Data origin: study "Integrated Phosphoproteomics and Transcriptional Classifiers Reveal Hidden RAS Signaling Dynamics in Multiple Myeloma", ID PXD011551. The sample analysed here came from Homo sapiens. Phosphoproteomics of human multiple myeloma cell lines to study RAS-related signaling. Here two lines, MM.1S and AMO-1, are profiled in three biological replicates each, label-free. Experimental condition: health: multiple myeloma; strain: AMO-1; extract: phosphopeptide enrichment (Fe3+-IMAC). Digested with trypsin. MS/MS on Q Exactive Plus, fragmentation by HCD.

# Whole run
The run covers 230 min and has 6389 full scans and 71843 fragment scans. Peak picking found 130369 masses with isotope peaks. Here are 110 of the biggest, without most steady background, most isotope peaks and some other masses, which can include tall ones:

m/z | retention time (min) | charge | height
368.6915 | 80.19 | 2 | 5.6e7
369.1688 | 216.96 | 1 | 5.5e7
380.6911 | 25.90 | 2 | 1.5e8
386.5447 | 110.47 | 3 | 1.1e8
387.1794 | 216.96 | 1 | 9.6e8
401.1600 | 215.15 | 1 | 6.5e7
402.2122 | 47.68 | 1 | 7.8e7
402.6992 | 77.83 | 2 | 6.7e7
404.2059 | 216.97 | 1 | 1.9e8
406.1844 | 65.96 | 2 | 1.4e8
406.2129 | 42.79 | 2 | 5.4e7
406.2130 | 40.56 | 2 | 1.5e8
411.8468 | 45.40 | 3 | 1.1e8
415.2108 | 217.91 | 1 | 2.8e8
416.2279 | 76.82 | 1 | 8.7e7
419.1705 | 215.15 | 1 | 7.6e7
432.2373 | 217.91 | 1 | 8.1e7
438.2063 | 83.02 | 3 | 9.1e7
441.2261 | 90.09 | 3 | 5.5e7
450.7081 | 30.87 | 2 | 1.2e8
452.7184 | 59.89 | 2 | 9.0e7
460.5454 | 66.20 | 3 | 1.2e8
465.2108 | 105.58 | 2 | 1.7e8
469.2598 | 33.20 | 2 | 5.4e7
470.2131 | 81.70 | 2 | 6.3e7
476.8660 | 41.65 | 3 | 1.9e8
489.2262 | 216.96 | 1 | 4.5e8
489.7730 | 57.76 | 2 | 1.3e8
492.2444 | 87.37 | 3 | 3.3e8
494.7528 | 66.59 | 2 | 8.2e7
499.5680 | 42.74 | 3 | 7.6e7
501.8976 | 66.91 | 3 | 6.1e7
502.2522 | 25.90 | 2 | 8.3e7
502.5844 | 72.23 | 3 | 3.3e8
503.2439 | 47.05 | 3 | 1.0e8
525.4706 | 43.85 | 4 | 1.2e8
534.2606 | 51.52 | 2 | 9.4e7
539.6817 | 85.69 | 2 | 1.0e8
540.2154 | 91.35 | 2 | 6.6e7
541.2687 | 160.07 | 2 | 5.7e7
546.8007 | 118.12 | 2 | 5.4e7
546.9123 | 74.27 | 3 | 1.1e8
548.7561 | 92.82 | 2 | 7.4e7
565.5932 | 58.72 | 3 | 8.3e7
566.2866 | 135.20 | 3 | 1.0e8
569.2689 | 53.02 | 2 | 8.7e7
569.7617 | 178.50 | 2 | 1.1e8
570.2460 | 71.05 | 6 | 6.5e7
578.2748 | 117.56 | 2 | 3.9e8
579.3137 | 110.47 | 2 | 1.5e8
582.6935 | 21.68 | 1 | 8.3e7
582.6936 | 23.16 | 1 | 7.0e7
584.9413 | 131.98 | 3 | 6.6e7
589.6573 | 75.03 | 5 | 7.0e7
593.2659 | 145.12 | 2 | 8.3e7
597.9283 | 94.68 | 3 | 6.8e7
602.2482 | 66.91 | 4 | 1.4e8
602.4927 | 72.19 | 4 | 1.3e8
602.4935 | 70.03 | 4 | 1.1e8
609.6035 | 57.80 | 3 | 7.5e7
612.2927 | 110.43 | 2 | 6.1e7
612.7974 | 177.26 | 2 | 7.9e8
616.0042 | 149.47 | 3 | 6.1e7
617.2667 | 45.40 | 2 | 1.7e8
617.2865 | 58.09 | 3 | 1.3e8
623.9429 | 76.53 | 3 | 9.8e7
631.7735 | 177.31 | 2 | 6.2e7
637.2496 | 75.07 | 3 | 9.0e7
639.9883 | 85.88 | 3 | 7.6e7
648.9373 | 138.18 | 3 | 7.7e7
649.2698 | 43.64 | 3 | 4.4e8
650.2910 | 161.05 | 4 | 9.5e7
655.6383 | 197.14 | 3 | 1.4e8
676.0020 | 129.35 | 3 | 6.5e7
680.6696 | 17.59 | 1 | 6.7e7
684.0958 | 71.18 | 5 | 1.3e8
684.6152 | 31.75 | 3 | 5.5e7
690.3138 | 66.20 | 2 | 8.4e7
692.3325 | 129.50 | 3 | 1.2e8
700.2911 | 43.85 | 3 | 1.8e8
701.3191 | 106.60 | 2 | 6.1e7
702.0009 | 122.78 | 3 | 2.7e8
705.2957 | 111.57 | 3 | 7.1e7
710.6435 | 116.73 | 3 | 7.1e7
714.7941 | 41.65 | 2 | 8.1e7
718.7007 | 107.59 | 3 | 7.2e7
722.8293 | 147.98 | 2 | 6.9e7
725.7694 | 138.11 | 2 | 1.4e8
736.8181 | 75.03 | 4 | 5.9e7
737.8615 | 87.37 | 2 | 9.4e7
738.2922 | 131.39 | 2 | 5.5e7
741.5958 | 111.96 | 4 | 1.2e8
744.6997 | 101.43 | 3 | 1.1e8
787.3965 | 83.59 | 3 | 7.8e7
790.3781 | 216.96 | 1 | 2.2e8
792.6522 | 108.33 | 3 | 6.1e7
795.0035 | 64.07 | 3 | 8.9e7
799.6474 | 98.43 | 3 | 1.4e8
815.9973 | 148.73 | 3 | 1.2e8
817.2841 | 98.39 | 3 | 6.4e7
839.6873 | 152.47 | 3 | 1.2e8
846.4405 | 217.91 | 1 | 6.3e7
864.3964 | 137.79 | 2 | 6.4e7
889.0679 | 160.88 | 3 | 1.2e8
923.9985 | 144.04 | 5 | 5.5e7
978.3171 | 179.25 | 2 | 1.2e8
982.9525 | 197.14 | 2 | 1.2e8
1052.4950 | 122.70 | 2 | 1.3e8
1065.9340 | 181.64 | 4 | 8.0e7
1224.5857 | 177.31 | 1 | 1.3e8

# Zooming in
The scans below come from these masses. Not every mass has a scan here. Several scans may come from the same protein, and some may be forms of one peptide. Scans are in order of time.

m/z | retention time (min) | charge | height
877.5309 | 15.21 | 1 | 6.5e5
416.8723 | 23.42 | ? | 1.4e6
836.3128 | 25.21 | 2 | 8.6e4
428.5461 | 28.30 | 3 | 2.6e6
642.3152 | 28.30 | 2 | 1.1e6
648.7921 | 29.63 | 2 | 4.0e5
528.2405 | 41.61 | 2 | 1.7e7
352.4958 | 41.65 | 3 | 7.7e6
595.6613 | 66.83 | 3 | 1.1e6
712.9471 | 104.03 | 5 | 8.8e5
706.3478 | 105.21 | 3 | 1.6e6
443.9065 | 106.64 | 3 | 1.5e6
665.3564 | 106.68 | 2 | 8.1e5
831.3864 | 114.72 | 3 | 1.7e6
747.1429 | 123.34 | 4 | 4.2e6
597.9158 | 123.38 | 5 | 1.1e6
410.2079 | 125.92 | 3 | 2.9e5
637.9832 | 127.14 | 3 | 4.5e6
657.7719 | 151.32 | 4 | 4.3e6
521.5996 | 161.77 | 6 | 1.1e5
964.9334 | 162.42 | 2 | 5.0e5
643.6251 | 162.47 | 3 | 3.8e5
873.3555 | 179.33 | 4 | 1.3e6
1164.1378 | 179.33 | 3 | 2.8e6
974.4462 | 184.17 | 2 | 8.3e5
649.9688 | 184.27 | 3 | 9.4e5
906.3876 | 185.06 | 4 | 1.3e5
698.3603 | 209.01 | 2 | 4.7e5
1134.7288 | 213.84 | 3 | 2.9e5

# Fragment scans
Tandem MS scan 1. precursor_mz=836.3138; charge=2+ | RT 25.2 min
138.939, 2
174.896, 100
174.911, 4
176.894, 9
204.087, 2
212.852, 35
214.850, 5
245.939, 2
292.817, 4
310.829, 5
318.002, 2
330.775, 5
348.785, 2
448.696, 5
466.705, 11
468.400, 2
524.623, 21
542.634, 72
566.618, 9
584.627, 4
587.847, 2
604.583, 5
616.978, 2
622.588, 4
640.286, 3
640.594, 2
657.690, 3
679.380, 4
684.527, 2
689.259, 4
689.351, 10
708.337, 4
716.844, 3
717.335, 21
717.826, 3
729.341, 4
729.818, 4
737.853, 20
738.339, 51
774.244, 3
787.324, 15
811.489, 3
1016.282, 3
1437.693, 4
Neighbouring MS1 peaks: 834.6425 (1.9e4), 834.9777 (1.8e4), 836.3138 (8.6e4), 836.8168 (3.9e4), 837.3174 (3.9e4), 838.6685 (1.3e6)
Suggested sequence: no confident match

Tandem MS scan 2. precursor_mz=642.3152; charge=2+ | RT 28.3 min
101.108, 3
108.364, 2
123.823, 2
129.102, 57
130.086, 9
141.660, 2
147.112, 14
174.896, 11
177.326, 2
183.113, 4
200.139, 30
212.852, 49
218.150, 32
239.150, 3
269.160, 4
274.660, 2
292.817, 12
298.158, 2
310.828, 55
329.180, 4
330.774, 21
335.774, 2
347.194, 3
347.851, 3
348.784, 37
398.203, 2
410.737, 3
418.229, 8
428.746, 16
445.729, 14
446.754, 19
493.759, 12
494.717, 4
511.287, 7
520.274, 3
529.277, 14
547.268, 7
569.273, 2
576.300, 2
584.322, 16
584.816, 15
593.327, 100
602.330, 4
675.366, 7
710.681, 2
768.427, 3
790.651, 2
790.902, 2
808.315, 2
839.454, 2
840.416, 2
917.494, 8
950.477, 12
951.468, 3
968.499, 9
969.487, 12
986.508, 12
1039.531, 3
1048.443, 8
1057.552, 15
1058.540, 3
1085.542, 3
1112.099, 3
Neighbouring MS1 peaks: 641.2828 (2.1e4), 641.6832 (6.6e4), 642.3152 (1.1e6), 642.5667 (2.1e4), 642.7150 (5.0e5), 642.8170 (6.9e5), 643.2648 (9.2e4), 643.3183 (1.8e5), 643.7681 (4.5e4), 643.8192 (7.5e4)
Suggested sequence: KAS[Phospho]EIKEAEAK
Est. probability: 99%
Peak annotations:
| m/z | ion |
|---|---|
| 147.112 | y1 +K |
| 218.150 | y2 +A |
| 347.194 | y3 +E |
| 418.229 | y4 +A |
| 547.268 | y5 +E |
| 675.366 | y6 +K |
| 917.494 | y8 +EI |
| 200.139 | b2 +KA |
| 129.102 | y1-H2O |
| 130.086 | y1-NH3 |
| 329.180 | y3-H2O |
| 986.508 | y9-H3PO4 |
| 493.759 | y9-H3PO4²⁺ |
| 1057.552 | y10-H3PO4 |
| 529.277 | y10-H3PO4²⁺ |
| 183.113 | b2-NH3 |
| 269.160 | b3-H3PO4 |
| 398.203 | b4-H3PO4 |
| 511.287 | b5-H3PO4 |
| 768.427 | b7-H3PO4 |
| 839.454 | b8-H3PO4 |
| 968.499 | b9-H3PO4 |
| 1039.531 | b10-H3PO4 |
| 520.274 | b10-H3PO4²⁺ |
| 101.108 | a1 |
| 593.327 | parent-H3PO4²⁺ |

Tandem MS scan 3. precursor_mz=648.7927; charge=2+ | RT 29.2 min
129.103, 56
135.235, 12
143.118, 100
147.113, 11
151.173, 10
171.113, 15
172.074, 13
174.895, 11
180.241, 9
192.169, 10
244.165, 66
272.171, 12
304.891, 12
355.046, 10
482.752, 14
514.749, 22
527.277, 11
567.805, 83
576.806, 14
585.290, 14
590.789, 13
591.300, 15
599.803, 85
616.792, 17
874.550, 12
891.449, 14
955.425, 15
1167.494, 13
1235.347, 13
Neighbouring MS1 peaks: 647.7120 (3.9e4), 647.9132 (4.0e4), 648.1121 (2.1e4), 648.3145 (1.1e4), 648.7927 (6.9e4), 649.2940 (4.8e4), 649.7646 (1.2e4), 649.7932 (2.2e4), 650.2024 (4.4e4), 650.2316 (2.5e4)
Suggested sequence: GINGGPSRM[Oxidation]S[Phospho]PK
Est. probability: 70%
Could also be: GINGGPS[Phospho]RM[Oxidation]SPK [15%]
Too few site-determining ions to place the modification firmly.
Peak annotations, assuming the first:
| m/z | ion |
|---|---|
| 147.113 | y1 +K |
| 244.165 | y2 +P |
| 955.425 | y8 |
| 171.113 | b2 +GI |
| 129.103 | y1-H2O |
| 514.749 | y10-H3PO4²⁺ |
| 143.118 | a2 |
| 599.803 | parent-H3PO4²⁺ |
| 616.792 | parent-CH4SO²⁺ |
| 172.074 | internal-NG |

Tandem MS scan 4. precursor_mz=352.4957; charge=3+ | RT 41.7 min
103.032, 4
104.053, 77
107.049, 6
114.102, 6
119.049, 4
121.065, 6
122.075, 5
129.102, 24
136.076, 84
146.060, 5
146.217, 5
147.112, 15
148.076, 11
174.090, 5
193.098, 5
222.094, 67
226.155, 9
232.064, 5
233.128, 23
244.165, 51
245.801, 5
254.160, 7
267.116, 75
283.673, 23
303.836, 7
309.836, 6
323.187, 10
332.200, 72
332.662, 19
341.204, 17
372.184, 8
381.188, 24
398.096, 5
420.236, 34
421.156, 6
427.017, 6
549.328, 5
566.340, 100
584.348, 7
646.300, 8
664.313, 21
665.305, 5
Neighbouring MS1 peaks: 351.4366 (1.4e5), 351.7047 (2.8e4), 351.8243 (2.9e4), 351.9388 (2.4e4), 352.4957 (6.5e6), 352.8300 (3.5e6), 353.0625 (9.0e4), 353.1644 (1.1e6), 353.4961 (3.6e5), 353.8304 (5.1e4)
Suggested sequence: MYPPRS[Phospho]PK
Est. probability: 95%
Peak annotations:
| m/z | ion |
|---|---|
| 147.112 | y1 +K |
| 244.165 | y2 +P |
| 664.313 | y5 +PRS[Phospho] |
| 332.662 | y5²⁺ |
| 381.188 | y6²⁺ +P |
| 129.102 | y1-H2O |
| 226.155 | y2-H2O |
| 566.340 | y5-H3PO4 |
| 646.300 | y5-H2O |
| 283.673 | y5-H3PO4²⁺ |
| 332.200 | y6-H3PO4²⁺ |
| 372.184 | y6-H2O²⁺ |
| 267.116 | a2 |
| 254.160 | internal-PR |
| 421.156 | internal-PRS[Phospho] |
| 104.053 | imm(M) |
| 136.076 | imm(Y) |

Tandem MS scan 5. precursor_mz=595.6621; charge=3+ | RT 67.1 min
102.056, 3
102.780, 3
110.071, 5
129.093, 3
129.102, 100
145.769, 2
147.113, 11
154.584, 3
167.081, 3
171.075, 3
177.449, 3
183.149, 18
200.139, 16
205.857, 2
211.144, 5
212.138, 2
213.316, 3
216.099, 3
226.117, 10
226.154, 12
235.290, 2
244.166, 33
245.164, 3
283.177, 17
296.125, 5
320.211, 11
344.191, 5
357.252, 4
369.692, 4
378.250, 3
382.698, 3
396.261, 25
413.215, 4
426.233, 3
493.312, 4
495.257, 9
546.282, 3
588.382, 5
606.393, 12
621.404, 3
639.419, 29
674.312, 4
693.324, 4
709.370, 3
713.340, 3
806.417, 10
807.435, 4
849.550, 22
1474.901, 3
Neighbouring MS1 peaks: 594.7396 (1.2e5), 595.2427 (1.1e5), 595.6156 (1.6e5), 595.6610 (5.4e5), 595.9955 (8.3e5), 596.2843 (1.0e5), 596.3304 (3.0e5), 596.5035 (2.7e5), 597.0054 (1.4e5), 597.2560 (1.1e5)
Suggested sequence: TNKS[Phospho]PEAKPLPGKLPK
Est. probability: 99%
Peak annotations:
| m/z | ion |
|---|---|
| 147.113 | y1 +K |
| 244.166 | y2 +P |
| 357.252 | y3 +L |
| 639.419 | y6 +PGK |
| 320.211 | y6²⁺ |
| 849.550 | y8 +PL |
| 216.099 | b2 +TN |
| 344.191 | b3 +K |
| 129.102 | y1-H2O |
| 226.154 | y2-H2O |
| 413.215 | b4-H3PO4 |
| 283.177 | internal-PGK |
| 396.261 | internal-LPGK |
| 426.233 | internal-PEAK |
| 493.312 | internal-PLPGK |
| 606.393 | internal-PLPGKL |
| 102.056 | imm(E) |

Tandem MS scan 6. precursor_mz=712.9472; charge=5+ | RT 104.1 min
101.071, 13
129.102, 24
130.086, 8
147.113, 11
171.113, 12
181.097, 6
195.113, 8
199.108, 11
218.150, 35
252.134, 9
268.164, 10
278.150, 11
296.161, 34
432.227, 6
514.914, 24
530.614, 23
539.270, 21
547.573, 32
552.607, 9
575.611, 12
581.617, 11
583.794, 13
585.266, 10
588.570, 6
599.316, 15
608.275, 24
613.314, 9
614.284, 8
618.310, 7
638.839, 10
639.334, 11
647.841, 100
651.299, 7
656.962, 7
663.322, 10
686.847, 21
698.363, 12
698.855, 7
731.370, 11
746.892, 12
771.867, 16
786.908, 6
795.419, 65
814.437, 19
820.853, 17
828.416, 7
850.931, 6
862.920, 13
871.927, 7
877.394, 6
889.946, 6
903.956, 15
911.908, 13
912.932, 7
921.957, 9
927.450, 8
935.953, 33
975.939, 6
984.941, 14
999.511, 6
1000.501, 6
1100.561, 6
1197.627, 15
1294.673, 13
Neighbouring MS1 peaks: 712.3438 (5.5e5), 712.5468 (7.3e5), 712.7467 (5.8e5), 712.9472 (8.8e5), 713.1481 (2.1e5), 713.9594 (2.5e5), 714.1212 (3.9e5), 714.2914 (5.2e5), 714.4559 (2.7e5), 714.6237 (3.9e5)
Suggested sequence: no peptide assigned

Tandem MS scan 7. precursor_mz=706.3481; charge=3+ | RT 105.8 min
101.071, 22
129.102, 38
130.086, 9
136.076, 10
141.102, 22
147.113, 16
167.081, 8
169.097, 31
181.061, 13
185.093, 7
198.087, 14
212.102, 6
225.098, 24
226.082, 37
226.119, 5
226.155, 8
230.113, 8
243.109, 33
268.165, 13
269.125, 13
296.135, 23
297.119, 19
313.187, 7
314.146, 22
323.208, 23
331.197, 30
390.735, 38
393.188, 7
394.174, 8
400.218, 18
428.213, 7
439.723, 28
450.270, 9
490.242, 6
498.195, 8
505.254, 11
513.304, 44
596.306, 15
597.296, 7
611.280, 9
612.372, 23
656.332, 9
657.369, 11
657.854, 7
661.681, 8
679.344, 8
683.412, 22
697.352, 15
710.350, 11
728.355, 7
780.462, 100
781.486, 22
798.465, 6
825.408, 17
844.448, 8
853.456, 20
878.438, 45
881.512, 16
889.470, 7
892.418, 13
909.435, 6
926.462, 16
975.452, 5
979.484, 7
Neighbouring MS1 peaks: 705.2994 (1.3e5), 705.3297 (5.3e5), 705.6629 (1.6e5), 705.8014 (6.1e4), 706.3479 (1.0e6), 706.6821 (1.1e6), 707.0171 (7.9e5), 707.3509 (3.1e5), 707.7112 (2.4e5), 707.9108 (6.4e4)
Suggested sequence: QNAPPKGTDTQTPAVLS[Phospho]PSK
Est. probability: 98%
Peak annotations:
| m/z | ion |
|---|---|
| 147.113 | y1 +K |
| 331.197 | y3 +PS |
| 498.195 | y4 +S[Phospho] |
| 611.280 | y5 +L |
| 710.350 | y6 +V |
| 878.438 | y8 +PA |
| 439.723 | y8²⁺ |
| 979.484 | y9 +T |
| 490.242 | y9²⁺ |
| 243.109 | b2 +QN |
| 314.146 | b3 +A |
| 909.435 | b9 |
| 129.102 | y1-H2O |
| 130.086 | y1-NH3 |
| 313.187 | y3-H2O |
| 400.218 | y4-H3PO4 |
| 513.304 | y5-H3PO4 |
| 612.372 | y6-H3PO4 |
| 683.412 | y7-H3PO4 |
| 780.462 | y8-H3PO4 |
| 390.735 | y8-H3PO4²⁺ |
| 881.512 | y9-H3PO4 |
| 853.456 | y17-H3PO4²⁺ |
| 225.098 | b2-H2O |
| 226.082 | b2-NH3 |
| 296.135 | b3-H2O |
| 297.119 | b3-NH3 |
| 393.188 | b4-H2O |
| 394.174 | b4-NH3 |
| 892.418 | b9-NH3 |
| 101.071 | a1 |
| 141.102 | internal-AP-CO |
| 167.081 | internal-PS-H2O |
| 169.097 | internal-AP |
| 185.093 | internal-PS |
| 212.102 | internal-TQ-H2O |
| 226.155 | internal-PK |
| 230.113 | internal-TQ |
| 268.165 | internal-PAV |
| 323.208 | internal-PPK |
| 428.213 | internal-TQTP |
| 596.306 | internal-PPKGTD |

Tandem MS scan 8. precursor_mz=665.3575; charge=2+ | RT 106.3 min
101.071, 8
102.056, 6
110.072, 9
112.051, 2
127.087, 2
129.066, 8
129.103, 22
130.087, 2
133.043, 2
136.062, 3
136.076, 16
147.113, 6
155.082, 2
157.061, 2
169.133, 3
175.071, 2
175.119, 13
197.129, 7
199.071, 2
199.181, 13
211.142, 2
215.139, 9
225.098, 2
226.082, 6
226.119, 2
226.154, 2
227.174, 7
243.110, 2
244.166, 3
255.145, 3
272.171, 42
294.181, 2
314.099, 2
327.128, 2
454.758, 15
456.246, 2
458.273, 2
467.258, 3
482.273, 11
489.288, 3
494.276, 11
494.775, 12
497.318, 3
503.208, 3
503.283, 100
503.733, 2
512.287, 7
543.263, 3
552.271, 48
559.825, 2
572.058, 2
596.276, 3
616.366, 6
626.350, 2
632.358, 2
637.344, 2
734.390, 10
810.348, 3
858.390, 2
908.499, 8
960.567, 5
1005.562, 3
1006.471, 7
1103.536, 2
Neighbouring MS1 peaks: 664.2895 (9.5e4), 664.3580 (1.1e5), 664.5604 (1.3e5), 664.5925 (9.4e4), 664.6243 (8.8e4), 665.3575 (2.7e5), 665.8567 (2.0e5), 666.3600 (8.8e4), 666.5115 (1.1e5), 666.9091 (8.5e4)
Suggested sequence: LLPPVGTGRS[Phospho]PR
Est. probability: 98%
Peak annotations:
| m/z | ion |
|---|---|
| 175.119 | y1 +R |
| 272.171 | y2 +P |
| 1006.471 | y9 |
| 1103.536 | y10 +P |
| 552.271 | y10²⁺ |
| 227.174 | b2 +LL |
| 255.145 | y2-NH3 |
| 908.499 | y9-H3PO4 |
| 454.758 | y9-H3PO4²⁺ |
| 1005.562 | y10-H3PO4 |
| 503.283 | y10-H3PO4²⁺ |
| 543.263 | y10-H2O²⁺ |
| 559.825 | y11-H3PO4²⁺ |
| 960.567 | b10-H3PO4 |
| 199.181 | a2 |
| 616.366 | parent-H3PO4²⁺ |
| 169.133 | internal-PV-CO |
| 197.129 | internal-PV |
| 211.142 | internal-LP |
| 294.181 | internal-PPV |

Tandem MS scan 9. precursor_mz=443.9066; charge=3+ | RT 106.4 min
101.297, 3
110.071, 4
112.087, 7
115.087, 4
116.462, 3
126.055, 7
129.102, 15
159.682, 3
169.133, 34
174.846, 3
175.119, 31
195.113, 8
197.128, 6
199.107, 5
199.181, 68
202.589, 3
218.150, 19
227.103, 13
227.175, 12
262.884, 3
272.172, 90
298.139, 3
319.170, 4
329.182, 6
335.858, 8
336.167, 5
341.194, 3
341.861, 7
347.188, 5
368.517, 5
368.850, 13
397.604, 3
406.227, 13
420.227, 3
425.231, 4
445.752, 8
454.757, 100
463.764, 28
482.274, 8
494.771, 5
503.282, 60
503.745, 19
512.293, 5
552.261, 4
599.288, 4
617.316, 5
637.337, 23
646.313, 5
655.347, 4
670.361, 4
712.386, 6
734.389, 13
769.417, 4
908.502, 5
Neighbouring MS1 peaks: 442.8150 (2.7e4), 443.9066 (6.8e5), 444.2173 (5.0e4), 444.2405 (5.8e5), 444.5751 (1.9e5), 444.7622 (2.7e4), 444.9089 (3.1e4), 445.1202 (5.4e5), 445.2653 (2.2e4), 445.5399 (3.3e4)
The same neutral mass as scan 8, in a different charge state and at about the same time. The peaks in common include that scan's b2, y1 and y2.
Suggested sequence: LLPPVGTGRS[Phospho]PR
Est. probability: 98%
Peak annotations:
| m/z | ion |
|---|---|
| 175.119 | y1 +R |
| 272.172 | y2 +P |
| 298.139 | y4²⁺ +RS[Phospho] |
| 503.745 | y9²⁺ |
| 336.167 | y9³⁺ |
| 368.517 | y10³⁺ +P |
| 227.175 | b2 +LL |
| 341.194 | y3-H3PO4 |
| 712.386 | y7-H3PO4 |
| 406.227 | y8-H3PO4²⁺ |
| 908.502 | y9-H3PO4 |
| 454.757 | y9-H3PO4²⁺ |
| 503.282 | y10-H3PO4²⁺ |
| 199.181 | a2 |
| 169.133 | internal-PV-CO |
| 195.113 | internal-PP |
| 197.128 | internal-PV |
| 112.087 | imm(R-NH3) |

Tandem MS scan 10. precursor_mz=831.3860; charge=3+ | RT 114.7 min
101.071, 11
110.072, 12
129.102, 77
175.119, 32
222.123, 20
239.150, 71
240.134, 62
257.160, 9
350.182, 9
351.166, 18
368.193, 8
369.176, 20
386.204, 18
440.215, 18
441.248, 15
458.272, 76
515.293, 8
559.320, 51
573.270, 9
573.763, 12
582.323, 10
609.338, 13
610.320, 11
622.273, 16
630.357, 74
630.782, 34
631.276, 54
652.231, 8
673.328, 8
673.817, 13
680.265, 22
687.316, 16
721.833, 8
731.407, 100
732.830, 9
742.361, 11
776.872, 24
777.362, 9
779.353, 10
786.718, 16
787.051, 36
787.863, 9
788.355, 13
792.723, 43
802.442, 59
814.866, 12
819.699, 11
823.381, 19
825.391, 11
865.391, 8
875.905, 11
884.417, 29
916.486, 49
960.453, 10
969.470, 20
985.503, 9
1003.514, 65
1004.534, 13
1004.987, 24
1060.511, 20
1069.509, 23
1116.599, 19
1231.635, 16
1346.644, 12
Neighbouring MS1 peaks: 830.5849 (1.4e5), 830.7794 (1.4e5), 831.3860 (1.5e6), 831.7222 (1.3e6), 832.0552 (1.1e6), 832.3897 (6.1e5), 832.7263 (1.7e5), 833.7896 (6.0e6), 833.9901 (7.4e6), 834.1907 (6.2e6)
Suggested sequence: QKEAGLSQS[Phospho]HDDLSNATATPSVR
Est. probability: 85%
Could also be: QKEAGLS[Phospho]QSHDDLSNATATPSVR [15%]
Too few site-determining ions to place the modification firmly.
Peak annotations, assuming the first:
| m/z | ion |
|---|---|
| 175.119 | y1 +R |
| 458.272 | y4 +PSV |
| 559.320 | y5 +T |
| 630.357 | y6 +A |
| 731.407 | y7 +T |
| 802.442 | y8 +A |
| 916.486 | y9 +N |
| 1003.514 | y10 +S |
| 1116.599 | y11 +L |
| 1231.635 | y12 +D |
| 1346.644 | y13 +D |
| 742.361 | y14²⁺ +H |
| 257.160 | b2 +QK |
| 386.204 | b3 +E |
| 441.248 | y4-NH3 |
| 985.503 | y10-H2O |
| 776.872 | y15-H3PO4²⁺ |
| 884.417 | y17-H3PO4²⁺ |
| 969.470 | y19-H3PO4²⁺ |
| 1004.987 | y20-H3PO4²⁺ |
| 1069.509 | y21-H3PO4²⁺ |
| 239.150 | b2-H2O |
| 240.134 | b2-NH3 |
| 368.193 | b3-H2O |
| 369.176 | b3-NH3 |
| 440.215 | b4-NH3 |
| 609.338 | b6-H2O |
| 610.320 | b6-NH3 |
| 680.265 | b12-NH3²⁺ |
| 101.071 | a1 |
| 825.391 | parent-H2O³⁺ |
| 110.072 | imm(H) |

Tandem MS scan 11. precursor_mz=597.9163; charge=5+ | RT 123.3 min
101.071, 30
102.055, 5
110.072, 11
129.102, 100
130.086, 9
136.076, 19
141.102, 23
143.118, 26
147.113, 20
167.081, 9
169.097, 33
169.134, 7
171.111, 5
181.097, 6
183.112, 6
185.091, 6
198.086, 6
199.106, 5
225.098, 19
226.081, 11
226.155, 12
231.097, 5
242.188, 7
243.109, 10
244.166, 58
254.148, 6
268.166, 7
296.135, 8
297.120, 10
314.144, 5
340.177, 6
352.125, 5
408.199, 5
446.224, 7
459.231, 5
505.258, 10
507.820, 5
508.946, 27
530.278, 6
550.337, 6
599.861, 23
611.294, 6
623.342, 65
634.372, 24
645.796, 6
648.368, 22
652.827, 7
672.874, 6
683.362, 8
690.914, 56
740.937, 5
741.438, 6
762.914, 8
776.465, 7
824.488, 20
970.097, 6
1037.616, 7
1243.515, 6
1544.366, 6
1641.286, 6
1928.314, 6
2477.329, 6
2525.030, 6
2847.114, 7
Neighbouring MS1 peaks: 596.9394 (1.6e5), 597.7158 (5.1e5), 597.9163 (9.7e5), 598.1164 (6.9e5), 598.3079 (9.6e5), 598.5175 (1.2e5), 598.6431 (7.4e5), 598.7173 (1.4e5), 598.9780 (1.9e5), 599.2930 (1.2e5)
Suggested sequence: QNAPPKGTDTQTPAVLS[Phospho]PSKTQATLKPK as its M+1 isotope
Est. probability: 90%
Peak annotations:
| m/z | ion |
|---|---|
| 147.113 | y1 +K |
| 244.166 | y2 +P |
| 507.820 | y9²⁺ |
| 599.861 | y11²⁺ +PS |
| 683.362 | y12²⁺ +S[Phospho] |
| 243.109 | b2 +QN |
| 314.144 | b3 +A |
| 129.102 | y1-H2O |
| 130.086 | y1-NH3 |
| 226.155 | y2-H2O |
| 634.372 | y12-H3PO4²⁺ |
| 690.914 | y13-H3PO4²⁺ |
| 824.488 | y16-H3PO4²⁺ |
| 225.098 | b2-H2O |
| 226.081 | b2-NH3 |
| 296.135 | b3-H2O |
| 297.120 | b3-NH3 |
| 446.224 | b9-H2O²⁺ |
| 611.294 | b12-H2O²⁺ |
| 101.071 | a1 |
| 268.166 | internal-PAV |

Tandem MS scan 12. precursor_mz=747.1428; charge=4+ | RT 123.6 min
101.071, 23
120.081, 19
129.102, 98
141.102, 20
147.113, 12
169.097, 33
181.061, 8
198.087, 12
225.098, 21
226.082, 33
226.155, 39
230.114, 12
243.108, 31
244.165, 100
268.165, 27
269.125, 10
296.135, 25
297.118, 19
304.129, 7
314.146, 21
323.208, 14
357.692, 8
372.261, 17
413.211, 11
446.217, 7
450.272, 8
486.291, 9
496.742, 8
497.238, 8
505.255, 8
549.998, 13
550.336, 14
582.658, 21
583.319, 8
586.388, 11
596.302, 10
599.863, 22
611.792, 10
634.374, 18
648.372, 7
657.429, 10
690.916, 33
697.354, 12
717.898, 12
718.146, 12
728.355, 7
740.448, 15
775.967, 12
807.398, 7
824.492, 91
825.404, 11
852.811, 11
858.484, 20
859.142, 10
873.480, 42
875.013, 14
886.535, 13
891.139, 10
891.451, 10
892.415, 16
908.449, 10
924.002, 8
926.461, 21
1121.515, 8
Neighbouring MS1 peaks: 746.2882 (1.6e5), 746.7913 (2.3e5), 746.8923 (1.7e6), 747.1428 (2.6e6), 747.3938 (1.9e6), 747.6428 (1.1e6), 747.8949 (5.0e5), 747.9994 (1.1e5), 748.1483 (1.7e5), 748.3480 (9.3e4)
Suggested sequence: QNAPPKGTDTQTPAVLS[Phospho]PSKTQATLKPK as its M+1 isotope
Est. probability: 98%
Peak annotations:
| m/z | ion |
|---|---|
| 147.113 | y1 +K |
| 244.165 | y2 +P |
| 372.261 | y3 +K |
| 586.388 | y5 +TL |
| 657.429 | y6 +A |
| 886.535 | y8 +TQ |
| 599.863 | y11²⁺ +PSK |
| 873.480 | y16²⁺ |
| 582.658 | y16³⁺ |
| 924.002 | y17²⁺ +T |
| 891.139 | y25³⁺ |
| 243.108 | b2 +QN |
| 314.146 | b3 +A |
| 129.102 | y1-H2O |
| 226.155 | y2-H2O |
| 634.374 | y12-H3PO4²⁺ |
| 690.916 | y13-H3PO4²⁺ |
| 740.448 | y14-H3PO4²⁺ |
| 775.967 | y15-H3PO4²⁺ |
| 824.492 | y16-H3PO4²⁺ |
| 875.013 | y17-H3PO4²⁺ |
| 225.098 | b2-H2O |
| 226.082 | b2-NH3 |
| 296.135 | b3-H2O |
| 297.118 | b3-NH3 |
| 892.415 | b9-NH3 |
| 446.217 | b9-H2O²⁺ |
| 496.742 | b10-H2O²⁺ |
| 497.238 | b10-NH3²⁺ |
| 1121.515 | b11-NH3 |
| 611.792 | b12-NH3²⁺ |
| 101.071 | a1 |
| 141.102 | internal-AP-CO |
| 169.097 | internal-AP |
| 230.114 | internal-TQ |
| 268.165 | internal-PAV |
| 323.208 | internal-PPK |
| 596.302 | internal-PPKGTD |

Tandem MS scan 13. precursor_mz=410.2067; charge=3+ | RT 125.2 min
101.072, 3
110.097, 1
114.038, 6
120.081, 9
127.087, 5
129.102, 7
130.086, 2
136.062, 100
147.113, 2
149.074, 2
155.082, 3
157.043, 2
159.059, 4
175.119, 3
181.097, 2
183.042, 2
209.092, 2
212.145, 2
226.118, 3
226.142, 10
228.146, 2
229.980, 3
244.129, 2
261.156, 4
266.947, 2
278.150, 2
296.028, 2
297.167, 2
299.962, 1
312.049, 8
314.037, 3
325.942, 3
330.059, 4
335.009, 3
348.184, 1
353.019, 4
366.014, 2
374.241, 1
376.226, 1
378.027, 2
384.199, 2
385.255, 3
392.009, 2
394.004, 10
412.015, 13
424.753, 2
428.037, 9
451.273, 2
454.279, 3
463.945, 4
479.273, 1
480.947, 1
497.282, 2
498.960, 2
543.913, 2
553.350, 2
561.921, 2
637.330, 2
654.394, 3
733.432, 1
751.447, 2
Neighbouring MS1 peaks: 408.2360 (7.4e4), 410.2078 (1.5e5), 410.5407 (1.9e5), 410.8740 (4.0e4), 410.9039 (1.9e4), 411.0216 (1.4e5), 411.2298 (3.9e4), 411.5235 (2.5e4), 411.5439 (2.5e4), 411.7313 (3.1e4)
Suggested sequence: GPQPPTVS[Phospho]PIR
Est. probability: 85%
Could also be: other [15%]
Peak annotations:
| m/z | ion |
|---|---|
| 175.119 | y1 +R |
| 385.255 | y3 +PI |
| 155.082 | b2 +GP |
| 454.279 | y4-H3PO4 |
| 553.350 | y5-H3PO4 |
| 654.394 | y6-H3PO4 |
| 751.447 | y7-H3PO4 |
| 376.226 | y7-H3PO4²⁺ |
| 424.753 | y8-H3PO4²⁺ |
| 127.087 | a2 |
| 101.072 | imm(Q) |

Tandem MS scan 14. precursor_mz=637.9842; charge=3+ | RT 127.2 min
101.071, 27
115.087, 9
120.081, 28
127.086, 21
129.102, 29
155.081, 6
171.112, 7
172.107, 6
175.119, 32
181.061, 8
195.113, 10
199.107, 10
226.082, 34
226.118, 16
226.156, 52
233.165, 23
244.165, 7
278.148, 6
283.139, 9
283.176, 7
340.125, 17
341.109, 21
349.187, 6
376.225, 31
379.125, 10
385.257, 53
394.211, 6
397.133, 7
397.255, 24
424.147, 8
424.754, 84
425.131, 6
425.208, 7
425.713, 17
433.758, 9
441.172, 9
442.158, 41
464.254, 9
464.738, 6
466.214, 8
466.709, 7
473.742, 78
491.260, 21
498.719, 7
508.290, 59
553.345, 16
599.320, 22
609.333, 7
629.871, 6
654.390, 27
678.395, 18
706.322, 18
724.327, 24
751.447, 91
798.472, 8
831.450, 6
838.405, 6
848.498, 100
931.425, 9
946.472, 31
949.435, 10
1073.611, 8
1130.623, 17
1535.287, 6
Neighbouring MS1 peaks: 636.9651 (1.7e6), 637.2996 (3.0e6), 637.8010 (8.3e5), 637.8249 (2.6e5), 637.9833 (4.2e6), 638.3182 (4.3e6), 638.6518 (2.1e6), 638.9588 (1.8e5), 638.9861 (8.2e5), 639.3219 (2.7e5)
Compared with scan 13, this peptide measures about 683.33 Da heavier. Shared peaks include scan 13's y1 and y3. Moved by the same mass: scan 13's b2 to 838.405 (b8 here).
Suggested sequence: QNDTPKGPQPPTVS[Phospho]PIR
Est. probability: 98%
Peak annotations:
| m/z | ion |
|---|---|
| 175.119 | y1 +R |
| 385.257 | y3 +PI |
| 946.472 | y8 |
| 473.742 | y8²⁺ |
| 838.405 | b8 |
| 553.345 | y5-H3PO4 |
| 654.390 | y6-H3PO4 |
| 751.447 | y7-H3PO4 |
| 376.225 | y7-H3PO4²⁺ |
| 848.498 | y8-H3PO4 |
| 424.754 | y8-H3PO4²⁺ |
| 464.738 | y8-H2O²⁺ |
| 1073.611 | y10-H3PO4 |
| 1130.623 | y11-H3PO4 |
| 629.871 | y12-H3PO4²⁺ |
| 678.395 | y13-H3PO4²⁺ |
| 226.082 | b2-NH3 |
| 340.125 | b3-H2O |
| 341.109 | b3-NH3 |
| 441.172 | b4-H2O |
| 442.158 | b4-NH3 |
| 724.327 | b7-NH3 |
| 949.435 | b9-NH3 |
| 101.071 | a1 |
| 127.086 | internal-GP-CO |
| 155.081 | internal-GP |
| 171.112 | internal-TP-CO |
| 195.113 | internal-PP |
| 199.107 | internal-TP |
| 226.118 | internal-PQ |
| 226.156 | internal-PK |
| 283.139 | internal-GPQ |
| 283.176 | internal-PKG |
| 508.290 | internal-PKGPQ |

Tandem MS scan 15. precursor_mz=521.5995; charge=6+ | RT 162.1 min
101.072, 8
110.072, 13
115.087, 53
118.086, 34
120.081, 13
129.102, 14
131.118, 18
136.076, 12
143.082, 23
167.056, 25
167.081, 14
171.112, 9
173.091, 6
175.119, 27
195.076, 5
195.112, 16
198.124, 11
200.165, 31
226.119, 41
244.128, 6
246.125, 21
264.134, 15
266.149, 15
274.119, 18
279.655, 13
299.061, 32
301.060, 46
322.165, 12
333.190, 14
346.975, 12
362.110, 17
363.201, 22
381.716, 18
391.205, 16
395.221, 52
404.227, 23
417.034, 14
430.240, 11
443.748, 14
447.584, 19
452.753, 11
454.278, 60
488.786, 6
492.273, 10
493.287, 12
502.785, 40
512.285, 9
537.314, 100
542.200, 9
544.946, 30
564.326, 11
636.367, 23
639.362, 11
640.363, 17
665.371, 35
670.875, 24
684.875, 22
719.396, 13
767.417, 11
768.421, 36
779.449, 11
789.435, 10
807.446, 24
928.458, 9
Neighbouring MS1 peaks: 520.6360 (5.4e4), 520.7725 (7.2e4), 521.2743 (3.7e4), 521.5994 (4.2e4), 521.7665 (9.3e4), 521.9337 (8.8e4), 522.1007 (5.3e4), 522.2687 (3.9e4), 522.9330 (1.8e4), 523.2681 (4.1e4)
Suggested sequence: AATAARPPAPPPAPQPPS[Phospho]PTPS[Phospho]PPRPTLAR
Est. probability: 85%
Could also be: other [15%]
Peak annotations:
| m/z | ion |
|---|---|
| 175.119 | y1 +R |
| 454.278 | y8²⁺ |
| 391.205 | y10³⁺ +PS[Phospho] |
| 143.082 | b2 +AA |
| 244.128 | b3 +T |
| 639.362 | b7 |
| 807.446 | b9 +PA |
| 404.227 | b9²⁺ |
| 452.753 | b10²⁺ +P |
| 488.786 | y9-H3PO4²⁺ |
| 537.314 | y10-H3PO4²⁺ |
| 636.367 | y12-H3PO4²⁺ |
| 226.119 | b3-H2O |
| 789.435 | b9-H2O |
| 395.221 | b9-H2O²⁺ |
| 443.748 | b10-H2O²⁺ |
| 492.273 | b11-H2O²⁺ |
| 115.087 | a2 |
| 779.449 | a9 |
| 266.149 | internal-PPA |
| 362.110 | internal-PPS[Phospho] |
| 363.201 | internal-PPAP |
| 101.072 | imm(Q) |

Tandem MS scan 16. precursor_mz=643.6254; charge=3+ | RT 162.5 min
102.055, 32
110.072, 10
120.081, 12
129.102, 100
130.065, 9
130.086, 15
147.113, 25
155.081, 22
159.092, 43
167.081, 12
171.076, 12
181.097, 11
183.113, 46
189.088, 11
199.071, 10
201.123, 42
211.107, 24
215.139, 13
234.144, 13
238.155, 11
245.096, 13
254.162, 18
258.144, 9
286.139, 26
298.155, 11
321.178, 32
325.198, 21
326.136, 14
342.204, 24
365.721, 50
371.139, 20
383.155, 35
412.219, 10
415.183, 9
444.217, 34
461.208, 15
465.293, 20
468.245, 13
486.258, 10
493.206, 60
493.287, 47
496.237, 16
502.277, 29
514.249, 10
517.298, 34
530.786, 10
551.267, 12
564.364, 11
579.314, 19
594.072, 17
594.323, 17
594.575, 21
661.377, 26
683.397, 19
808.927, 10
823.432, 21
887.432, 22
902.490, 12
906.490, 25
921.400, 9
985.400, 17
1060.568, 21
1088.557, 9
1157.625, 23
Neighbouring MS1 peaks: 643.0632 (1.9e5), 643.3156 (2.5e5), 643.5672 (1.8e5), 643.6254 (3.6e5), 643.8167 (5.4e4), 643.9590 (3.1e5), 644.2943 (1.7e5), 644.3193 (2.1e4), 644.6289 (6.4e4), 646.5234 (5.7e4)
Suggested sequence: EVDGLLTSEPM[Oxidation]GS[Phospho]PVSSK
Est. probability: 90%
Peak annotations:
| m/z | ion |
|---|---|
| 147.113 | y1 +K |
| 234.144 | y2 +S |
| 321.178 | y3 +S |
| 517.298 | y5 +PV |
| 985.400 | y9 |
| 493.206 | y9²⁺ |
| 514.249 | b5 |
| 129.102 | y1-H2O |
| 130.086 | y1-NH3 |
| 887.432 | y9-H3PO4 |
| 921.400 | y9-CH4SO |
| 444.217 | y9-H3PO4²⁺ |
| 461.208 | y9-CH4SO²⁺ |
| 211.107 | b2-H2O |
| 326.136 | b3-H2O |
| 383.155 | b4-H2O |
| 496.237 | b5-H2O |
| 102.055 | a1 |
| 201.123 | a2 |
| 486.258 | a5 |
| 286.139 | internal-DGL |
| 415.183 | internal-TSEP |

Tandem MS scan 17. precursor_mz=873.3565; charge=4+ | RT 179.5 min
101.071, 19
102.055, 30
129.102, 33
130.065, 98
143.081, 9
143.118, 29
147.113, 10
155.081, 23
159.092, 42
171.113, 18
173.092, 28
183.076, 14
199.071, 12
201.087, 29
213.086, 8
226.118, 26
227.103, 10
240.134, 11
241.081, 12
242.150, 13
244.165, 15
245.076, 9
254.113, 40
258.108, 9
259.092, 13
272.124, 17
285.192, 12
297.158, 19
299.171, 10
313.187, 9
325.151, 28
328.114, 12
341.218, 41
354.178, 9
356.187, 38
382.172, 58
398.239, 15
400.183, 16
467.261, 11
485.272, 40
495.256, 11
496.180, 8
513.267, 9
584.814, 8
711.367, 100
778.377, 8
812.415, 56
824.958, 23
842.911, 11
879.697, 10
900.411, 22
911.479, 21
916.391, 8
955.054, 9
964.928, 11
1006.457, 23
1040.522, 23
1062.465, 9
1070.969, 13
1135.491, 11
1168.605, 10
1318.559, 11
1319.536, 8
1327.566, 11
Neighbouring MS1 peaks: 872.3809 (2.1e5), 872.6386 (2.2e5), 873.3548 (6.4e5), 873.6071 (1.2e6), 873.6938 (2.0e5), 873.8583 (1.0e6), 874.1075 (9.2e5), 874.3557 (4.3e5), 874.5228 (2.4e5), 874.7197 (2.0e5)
Suggested sequence: EAAAGIQWS[Phospho]EEET[Phospho]EDEEEEKEVTPESGPPK
Est. probability: 99%
Peak annotations:
| m/z | ion |
|---|---|
| 147.113 | y1 +K |
| 244.165 | y2 +P |
| 341.218 | y3 +P |
| 171.113 | y3²⁺ |
| 398.239 | y4 +G |
| 485.272 | y5 +S |
| 711.367 | y7 +PE |
| 356.187 | y7²⁺ |
| 812.415 | y8 +T |
| 911.479 | y9 +V |
| 1040.522 | y10 +E |
| 584.814 | y11²⁺ +K |
| 778.377 | y14²⁺ +EEE |
| 900.411 | y16²⁺ +DE |
| 964.928 | y17²⁺ +E |
| 201.087 | b2 +EA |
| 272.124 | b3 +A |
| 400.183 | b5 +AG |
| 513.267 | b6 +I |
| 129.102 | y1-H2O |
| 467.261 | y5-H2O |
| 1006.457 | y18-H3PO4²⁺ |
| 1070.969 | y19-H3PO4²⁺ |
| 1135.491 | y20-H3PO4²⁺ |
| 183.076 | b2-H2O |
| 254.113 | b3-H2O |
| 325.151 | b4-H2O |
| 382.172 | b5-H2O |
| 495.256 | b6-H2O |
| 102.055 | a1 |
| 173.092 | a2 |
| 143.081 | internal-AA |
| 155.081 | internal-GP |
| 227.103 | internal-PE |
| 241.081 | internal-EE-H2O |
| 242.150 | internal-IQ |
| 245.076 | internal-ED |
| 259.092 | internal-EE |
| 299.171 | internal-GIQ |
| 313.187 | internal-AAGI |
| 101.071 | imm(Q) |
| 159.092 | imm(W) |

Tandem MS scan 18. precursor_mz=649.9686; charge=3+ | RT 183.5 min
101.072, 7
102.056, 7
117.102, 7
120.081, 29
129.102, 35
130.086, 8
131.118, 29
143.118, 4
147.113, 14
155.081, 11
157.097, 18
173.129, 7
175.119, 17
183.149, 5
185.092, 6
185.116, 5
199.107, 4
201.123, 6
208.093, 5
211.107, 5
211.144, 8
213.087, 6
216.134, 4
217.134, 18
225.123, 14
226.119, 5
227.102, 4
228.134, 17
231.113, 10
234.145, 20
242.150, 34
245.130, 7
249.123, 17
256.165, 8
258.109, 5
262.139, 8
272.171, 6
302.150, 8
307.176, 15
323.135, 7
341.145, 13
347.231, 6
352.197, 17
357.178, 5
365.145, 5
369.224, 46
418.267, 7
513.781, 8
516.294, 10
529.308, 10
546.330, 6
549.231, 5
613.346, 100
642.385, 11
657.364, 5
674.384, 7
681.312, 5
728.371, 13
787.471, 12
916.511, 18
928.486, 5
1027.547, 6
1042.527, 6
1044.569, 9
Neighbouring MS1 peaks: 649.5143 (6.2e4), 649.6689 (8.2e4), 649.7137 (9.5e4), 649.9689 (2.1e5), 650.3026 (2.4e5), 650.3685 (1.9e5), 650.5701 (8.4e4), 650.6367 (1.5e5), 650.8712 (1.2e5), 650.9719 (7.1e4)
Suggested sequence: LQPSSS[Phospho]PENSLDPFPPR
Est. probability: 70%
Could also be: LQPSS[Phospho]SPENSLDPFPPR [15%]; LQPS[Phospho]SSPENSLDPFPPR [10%]
Too few site-determining ions to place the modification firmly.
Peak annotations, assuming the first:
| m/z | ion |
|---|---|
| 175.119 | y1 +R |
| 272.171 | y2 +P |
| 369.224 | y3 +P |
| 185.116 | y3²⁺ |
| 516.294 | y4 +F |
| 613.346 | y5 +P |
| 307.176 | y5²⁺ |
| 728.371 | y6 +D |
| 928.486 | y8 +SL |
| 1042.527 | y9 +N |
| 242.150 | b2 +LQ |
| 352.197 | y3-NH3 |
| 225.123 | b2-NH3 |
| 157.097 | internal-PS-CO |
| 173.129 | internal-SL-CO |
| 185.092 | internal-PS |
| 199.107 | internal-PE-CO |
| 201.123 | internal-SL |
| 213.087 | internal-DP |
| 217.134 | internal-PF-CO |
| 226.119 | internal-QP |
| 227.102 | internal-PE |
| 245.130 | internal-PF |
| 323.135 | internal-PEN-H2O |
| 341.145 | internal-PEN |
| 101.072 | imm(Q) |
| 102.056 | imm(E) |
| 120.081 | imm(F) |

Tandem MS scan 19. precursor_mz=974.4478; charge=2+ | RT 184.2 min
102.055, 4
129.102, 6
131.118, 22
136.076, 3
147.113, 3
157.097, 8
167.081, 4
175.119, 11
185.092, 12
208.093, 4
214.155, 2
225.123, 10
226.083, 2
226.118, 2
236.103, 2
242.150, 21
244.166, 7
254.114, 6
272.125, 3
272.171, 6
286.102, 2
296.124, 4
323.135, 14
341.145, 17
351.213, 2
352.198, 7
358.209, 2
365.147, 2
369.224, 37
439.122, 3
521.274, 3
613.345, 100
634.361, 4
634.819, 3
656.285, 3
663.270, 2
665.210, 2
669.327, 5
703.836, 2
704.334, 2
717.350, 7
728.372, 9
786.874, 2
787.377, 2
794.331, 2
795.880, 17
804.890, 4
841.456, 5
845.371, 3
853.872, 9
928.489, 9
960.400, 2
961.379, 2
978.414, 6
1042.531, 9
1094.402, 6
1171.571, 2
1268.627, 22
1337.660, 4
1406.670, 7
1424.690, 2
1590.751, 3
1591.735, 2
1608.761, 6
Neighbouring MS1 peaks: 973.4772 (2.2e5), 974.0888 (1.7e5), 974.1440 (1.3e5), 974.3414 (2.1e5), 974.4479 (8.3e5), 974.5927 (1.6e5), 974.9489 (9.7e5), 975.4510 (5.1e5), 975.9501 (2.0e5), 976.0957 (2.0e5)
Suggested sequence: LQPSSS[Phospho]PENSLDPFPPR
Est. probability: 95%
Peak annotations:
| m/z | ion |
|---|---|
| 175.119 | y1 +R |
| 272.171 | y2 +P |
| 369.224 | y3 +P |
| 613.345 | y5 +PF |
| 728.372 | y6 +D |
| 841.456 | y7 +L |
| 928.489 | y8 +S |
| 1042.531 | y9 +N |
| 1171.571 | y10 +E |
| 1268.627 | y11 +P |
| 634.819 | y11²⁺ |
| 853.872 | y15²⁺ |
| 242.150 | b2 +LQ |
| 351.213 | y3-H2O |
| 352.198 | y3-NH3 |
| 669.327 | y12-H3PO4²⁺ |
| 1424.690 | y13-H3PO4 |
| 1608.761 | y15-H3PO4 |
| 804.890 | y15-H3PO4²⁺ |
| 225.123 | b2-NH3 |
| 214.155 | a2 |
| 157.097 | internal-PS-CO |
| 167.081 | internal-PS-H2O |
| 185.092 | internal-PS |
| 226.118 | internal-QP |
| 254.114 | internal-PSS-H2O |
| 272.125 | internal-PSS |
| 323.135 | internal-PEN-H2O |
| 341.145 | internal-PEN |
| 439.122 | internal-PSSS[Phospho] |
| 656.285 | internal-PENSLD |
| 102.055 | imm(E) |

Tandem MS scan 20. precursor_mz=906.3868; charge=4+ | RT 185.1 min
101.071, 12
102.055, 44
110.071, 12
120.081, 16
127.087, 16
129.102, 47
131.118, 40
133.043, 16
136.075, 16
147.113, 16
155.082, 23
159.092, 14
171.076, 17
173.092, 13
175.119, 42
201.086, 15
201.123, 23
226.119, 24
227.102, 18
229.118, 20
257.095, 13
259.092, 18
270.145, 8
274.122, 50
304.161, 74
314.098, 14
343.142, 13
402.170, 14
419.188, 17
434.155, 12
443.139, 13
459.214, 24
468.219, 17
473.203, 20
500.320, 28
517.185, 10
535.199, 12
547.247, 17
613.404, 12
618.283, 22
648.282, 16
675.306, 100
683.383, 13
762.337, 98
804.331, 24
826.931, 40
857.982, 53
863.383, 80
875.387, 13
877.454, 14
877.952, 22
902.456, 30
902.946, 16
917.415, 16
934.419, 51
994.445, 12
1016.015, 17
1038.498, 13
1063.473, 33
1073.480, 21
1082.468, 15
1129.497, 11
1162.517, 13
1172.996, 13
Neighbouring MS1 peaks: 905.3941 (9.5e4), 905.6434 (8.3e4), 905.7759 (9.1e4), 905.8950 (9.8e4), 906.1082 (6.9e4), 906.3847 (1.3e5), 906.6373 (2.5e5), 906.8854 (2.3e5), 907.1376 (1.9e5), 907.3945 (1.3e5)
Suggested sequence: LC[Carbamidomethyl]C[Carbamidomethyl]TLSSLSSAAETGRDPLDS[Phospho]EEEATSGAQDER
Est. probability: 30%
Could also be: LC[Carbamidomethyl]C[Carbamidomethyl]TLSSLSSAAET[Phospho]GRDPLDSEEEATSGAQDER [20%]; LC[Carbamidomethyl]C[Carbamidomethyl]TLSSLSS[Phospho]AAETGRDPLDSEEEATSGAQDER [15%]; LC[Carbamidomethyl]C[Carbamidomethyl]TLSSLS[Phospho]SAAETGRDPLDSEEEATSGAQDER [10%]; other [25%]
Too few site-determining ions to place the modification firmly.
Peak annotations, assuming the first:
| m/z | ion |
|---|---|
| 175.119 | y1 +R |
| 304.161 | y2 +E |
| 419.188 | y3 +D |
| 547.247 | y4 +Q |
| 618.283 | y5 +A |
| 675.306 | y6 +G |
| 762.337 | y7 +S |
| 863.383 | y8 +T |
| 934.419 | y9 +A |
| 1063.473 | y10 +E |
| 274.122 | b2 +LC[Carbamidomethyl] |
| 434.155 | b3 +C[Carbamidomethyl] |
| 535.199 | b4 +T |
| 648.282 | b5 +L |
| 1172.996 | y22-H3PO4²⁺ |
| 517.185 | b4-H2O |
| 804.331 | b7-H2O |
| 917.415 | b8-H2O |
| 1162.517 | b11-H2O |
| 155.082 | internal-AT-H2O |
| 173.092 | internal-AT |
| 201.086 | internal-AE |
| 201.123 | internal-LS |
| 229.118 | internal-LD |
| 259.092 | internal-EE |
| 101.071 | imm(Q) |
| 102.055 | imm(E) |
| 133.043 | imm(C(cam)) |

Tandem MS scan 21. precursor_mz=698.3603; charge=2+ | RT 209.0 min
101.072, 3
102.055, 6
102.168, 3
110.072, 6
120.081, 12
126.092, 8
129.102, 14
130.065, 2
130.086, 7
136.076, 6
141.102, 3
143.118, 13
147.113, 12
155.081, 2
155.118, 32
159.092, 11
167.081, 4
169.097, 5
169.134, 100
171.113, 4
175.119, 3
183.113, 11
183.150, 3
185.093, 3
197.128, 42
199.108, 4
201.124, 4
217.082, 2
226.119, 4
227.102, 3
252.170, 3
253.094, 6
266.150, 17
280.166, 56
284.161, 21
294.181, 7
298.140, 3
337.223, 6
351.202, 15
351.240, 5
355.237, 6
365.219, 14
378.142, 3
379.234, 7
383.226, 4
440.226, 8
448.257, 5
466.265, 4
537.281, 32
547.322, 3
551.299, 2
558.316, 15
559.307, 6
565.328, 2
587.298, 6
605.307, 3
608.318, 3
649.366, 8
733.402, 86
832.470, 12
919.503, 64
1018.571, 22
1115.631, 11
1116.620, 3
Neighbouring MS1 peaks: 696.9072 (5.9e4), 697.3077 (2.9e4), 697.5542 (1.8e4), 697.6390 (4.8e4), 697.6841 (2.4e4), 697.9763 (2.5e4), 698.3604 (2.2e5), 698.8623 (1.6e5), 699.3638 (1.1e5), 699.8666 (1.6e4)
Suggested sequence: S[Phospho]LPVSVPVWGFK
Est. probability: 99%
Peak annotations:
| m/z | ion |
|---|---|
| 147.113 | y1 +K |
| 294.181 | y2 +F |
| 351.202 | y3 +G |
| 537.281 | y4 +W |
| 733.402 | y6 +PV |
| 832.470 | y7 +V |
| 919.503 | y8 +S |
| 1018.571 | y9 +V |
| 1115.631 | y10 +P |
| 558.316 | y10²⁺ |
| 378.142 | b3 +S[Phospho]LP |
| 129.102 | y1-H2O |
| 130.086 | y1-NH3 |
| 183.113 | b2-H3PO4 |
| 280.166 | b3-H3PO4 |
| 379.234 | b4-H3PO4 |
| 466.265 | b5-H3PO4 |
| 565.328 | b6-H3PO4 |
| 253.094 | a2 |
| 649.366 | parent-H3PO4²⁺ |
| 169.134 | internal-PV-CO |
| 197.128 | internal-PV |
| 266.150 | internal-PVS-H2O |
| 284.161 | internal-PVS |
| 383.226 | internal-PVSV |
| 440.226 | internal-PVWG |
| 587.298 | internal-PVWGF |
| 120.081 | imm(F) |
| 159.092 | imm(W) |

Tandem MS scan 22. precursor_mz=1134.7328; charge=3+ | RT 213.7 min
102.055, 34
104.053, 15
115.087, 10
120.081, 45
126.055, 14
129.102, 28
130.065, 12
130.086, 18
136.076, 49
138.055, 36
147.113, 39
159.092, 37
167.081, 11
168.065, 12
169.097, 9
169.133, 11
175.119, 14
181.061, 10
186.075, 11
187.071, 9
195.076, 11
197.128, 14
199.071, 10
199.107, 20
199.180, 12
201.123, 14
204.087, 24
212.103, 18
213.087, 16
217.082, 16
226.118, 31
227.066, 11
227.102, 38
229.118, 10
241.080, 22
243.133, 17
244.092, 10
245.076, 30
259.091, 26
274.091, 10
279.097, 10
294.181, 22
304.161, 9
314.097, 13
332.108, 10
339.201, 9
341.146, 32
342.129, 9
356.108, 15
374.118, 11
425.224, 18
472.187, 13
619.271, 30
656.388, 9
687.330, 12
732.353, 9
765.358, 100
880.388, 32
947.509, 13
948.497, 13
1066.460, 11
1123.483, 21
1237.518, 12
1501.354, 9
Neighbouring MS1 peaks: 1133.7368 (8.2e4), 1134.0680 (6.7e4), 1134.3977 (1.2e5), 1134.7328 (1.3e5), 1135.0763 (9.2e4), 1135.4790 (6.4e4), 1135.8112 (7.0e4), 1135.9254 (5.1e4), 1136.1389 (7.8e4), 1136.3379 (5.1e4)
Suggested sequence: WEGGDS[Phospho]NSDDYDLES[Phospho]DMSNGWDPNEMFK as its M+2 isotope
Est. probability: 15%
Could also be: WEGGDS[Phospho]NSDDYDLESDMS[Phospho]NGWDPNEMFK as its M+2 isotope [15%]; WEGGDSNS[Phospho]DDYDLES[Phospho]DMSNGWDPNEMFK as its M+2 isotope [10%]; WEGGDSNSDDYDLES[Phospho]DMS[Phospho]NGWDPNEMFK as its M+2 isotope [10%]; other [50%]
Too few site-determining ions to place the modification firmly.
Peak annotations, assuming the first:
| m/z | ion |
|---|---|
| 147.113 | y1 +K |
| 294.181 | y2 +F |
| 425.224 | y3 +M |
| 765.358 | y6 +PNE |
| 880.388 | y7 +D |
| 1066.460 | y8 +W |
| 1123.483 | y9 +G |
| 1237.518 | y10 +N |
| 619.271 | y10²⁺ |
| 129.102 | y1-H2O |
| 130.086 | y1-NH3 |
| 244.092 | internal-EGG |
| 341.146 | internal-PNE |
| 472.187 | internal-PNEM |
| 102.055 | imm(E) |
| 104.053 | imm(M) |
| 120.081 | imm(F) |
| 136.076 | imm(Y) |
| 159.092 | imm(W) |

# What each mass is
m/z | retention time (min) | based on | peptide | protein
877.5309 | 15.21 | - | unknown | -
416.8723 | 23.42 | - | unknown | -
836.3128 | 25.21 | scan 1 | unknown | -
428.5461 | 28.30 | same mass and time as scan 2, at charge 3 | KAS[Phospho]EIKEAEAK | NFXL1
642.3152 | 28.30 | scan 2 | KAS[Phospho]EIKEAEAK | NFXL1
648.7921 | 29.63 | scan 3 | GINGGPSRM[Oxidation]S[Phospho]PK (site uncertain) | ATXN2L
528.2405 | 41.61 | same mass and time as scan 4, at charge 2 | MYPPRS[Phospho]PK | ATXN2L
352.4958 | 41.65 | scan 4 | MYPPRS[Phospho]PK | ATXN2L
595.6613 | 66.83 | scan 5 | TNKS[Phospho]PEAKPLPGKLPK | NOP2
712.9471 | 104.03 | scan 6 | unknown | -
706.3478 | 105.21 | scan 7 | QNAPPKGTDTQTPAVLS[Phospho]PSK | NOP2
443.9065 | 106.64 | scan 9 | LLPPVGTGRS[Phospho]PR | UCKL1
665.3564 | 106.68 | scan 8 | LLPPVGTGRS[Phospho]PR | UCKL1
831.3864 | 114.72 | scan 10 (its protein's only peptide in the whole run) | QKEAGLSQS[Phospho]HDDLSNATATPSVR (site uncertain) | C2CD2L (rests on one peptide)
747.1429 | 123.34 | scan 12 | QNAPPKGTDTQTPAVLS[Phospho]PSKTQATLKPK as its M+1 isotope | NOP2
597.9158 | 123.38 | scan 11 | QNAPPKGTDTQTPAVLS[Phospho]PSKTQATLKPK as its M+1 isotope | NOP2
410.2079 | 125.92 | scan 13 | GPQPPTVS[Phospho]PIR | NOP2
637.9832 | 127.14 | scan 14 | QNDTPKGPQPPTVS[Phospho]PIR | NOP2
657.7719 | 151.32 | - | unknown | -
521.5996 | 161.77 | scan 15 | AATAARPPAPPPAPQPPS[Phospho]PTPS[Phospho]PPRPTLAR | AKT1S1
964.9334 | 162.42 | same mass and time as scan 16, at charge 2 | EVDGLLTSEPM[Oxidation]GS[Phospho]PVSSK | ATXN2L
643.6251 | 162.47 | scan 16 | EVDGLLTSEPM[Oxidation]GS[Phospho]PVSSK | ATXN2L
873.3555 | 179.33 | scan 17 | EAAAGIQWS[Phospho]EEET[Phospho]EDEEEEKEVTPESGPPK | NOP2
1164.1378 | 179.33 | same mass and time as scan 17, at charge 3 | EAAAGIQWS[Phospho]EEET[Phospho]EDEEEEKEVTPESGPPK | NOP2
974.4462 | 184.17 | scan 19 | LQPSSS[Phospho]PENSLDPFPPR | ATXN2L
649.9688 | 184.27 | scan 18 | LQPSSS[Phospho]PENSLDPFPPR (site uncertain) | ATXN2L
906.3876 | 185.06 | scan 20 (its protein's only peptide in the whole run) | LC[Carbamidomethyl]C[Carbamidomethyl]TLSSLSSAAETGRDPLDS[Phospho]EEEATSGAQDER (only a guess) | CFAP410, if the peptide is right (rests on one peptide)
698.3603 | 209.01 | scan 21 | S[Phospho]LPVSVPVWGFK | AKT1S1
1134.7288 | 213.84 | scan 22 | WEGGDS[Phospho]NSDDYDLES[Phospho]DMSNGWDPNEMFK as its M+2 isotope (only a guess) | ATXN2L, if the peptide is right

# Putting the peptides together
- Scans 3, 4, 16, 18 and 19: 4 peptides of Ataxin-2-like protein (ATXN2L, Q8WWM7). These scans cover residues 400-411, 444-451, 554-570 and 582-599 of its 1075 residues. Scan 22 may belong here too.
- Scans 5, 7, 11, 12, 13, 14 and 17: 6 peptides of 28S rRNA (cytosine(4447)-C(5))-methyltransferase (NOP2, P46087). These scans cover residues 64-79, 173-202, 716-743 and 773-789 of its 812 residues.
- Scans 15 and 21: 2 peptides of Proline-rich AKT1 substrate 1 (AKT1S1, Q96B36). These scans cover residues 71-100 and 183-194 of its 256 residues.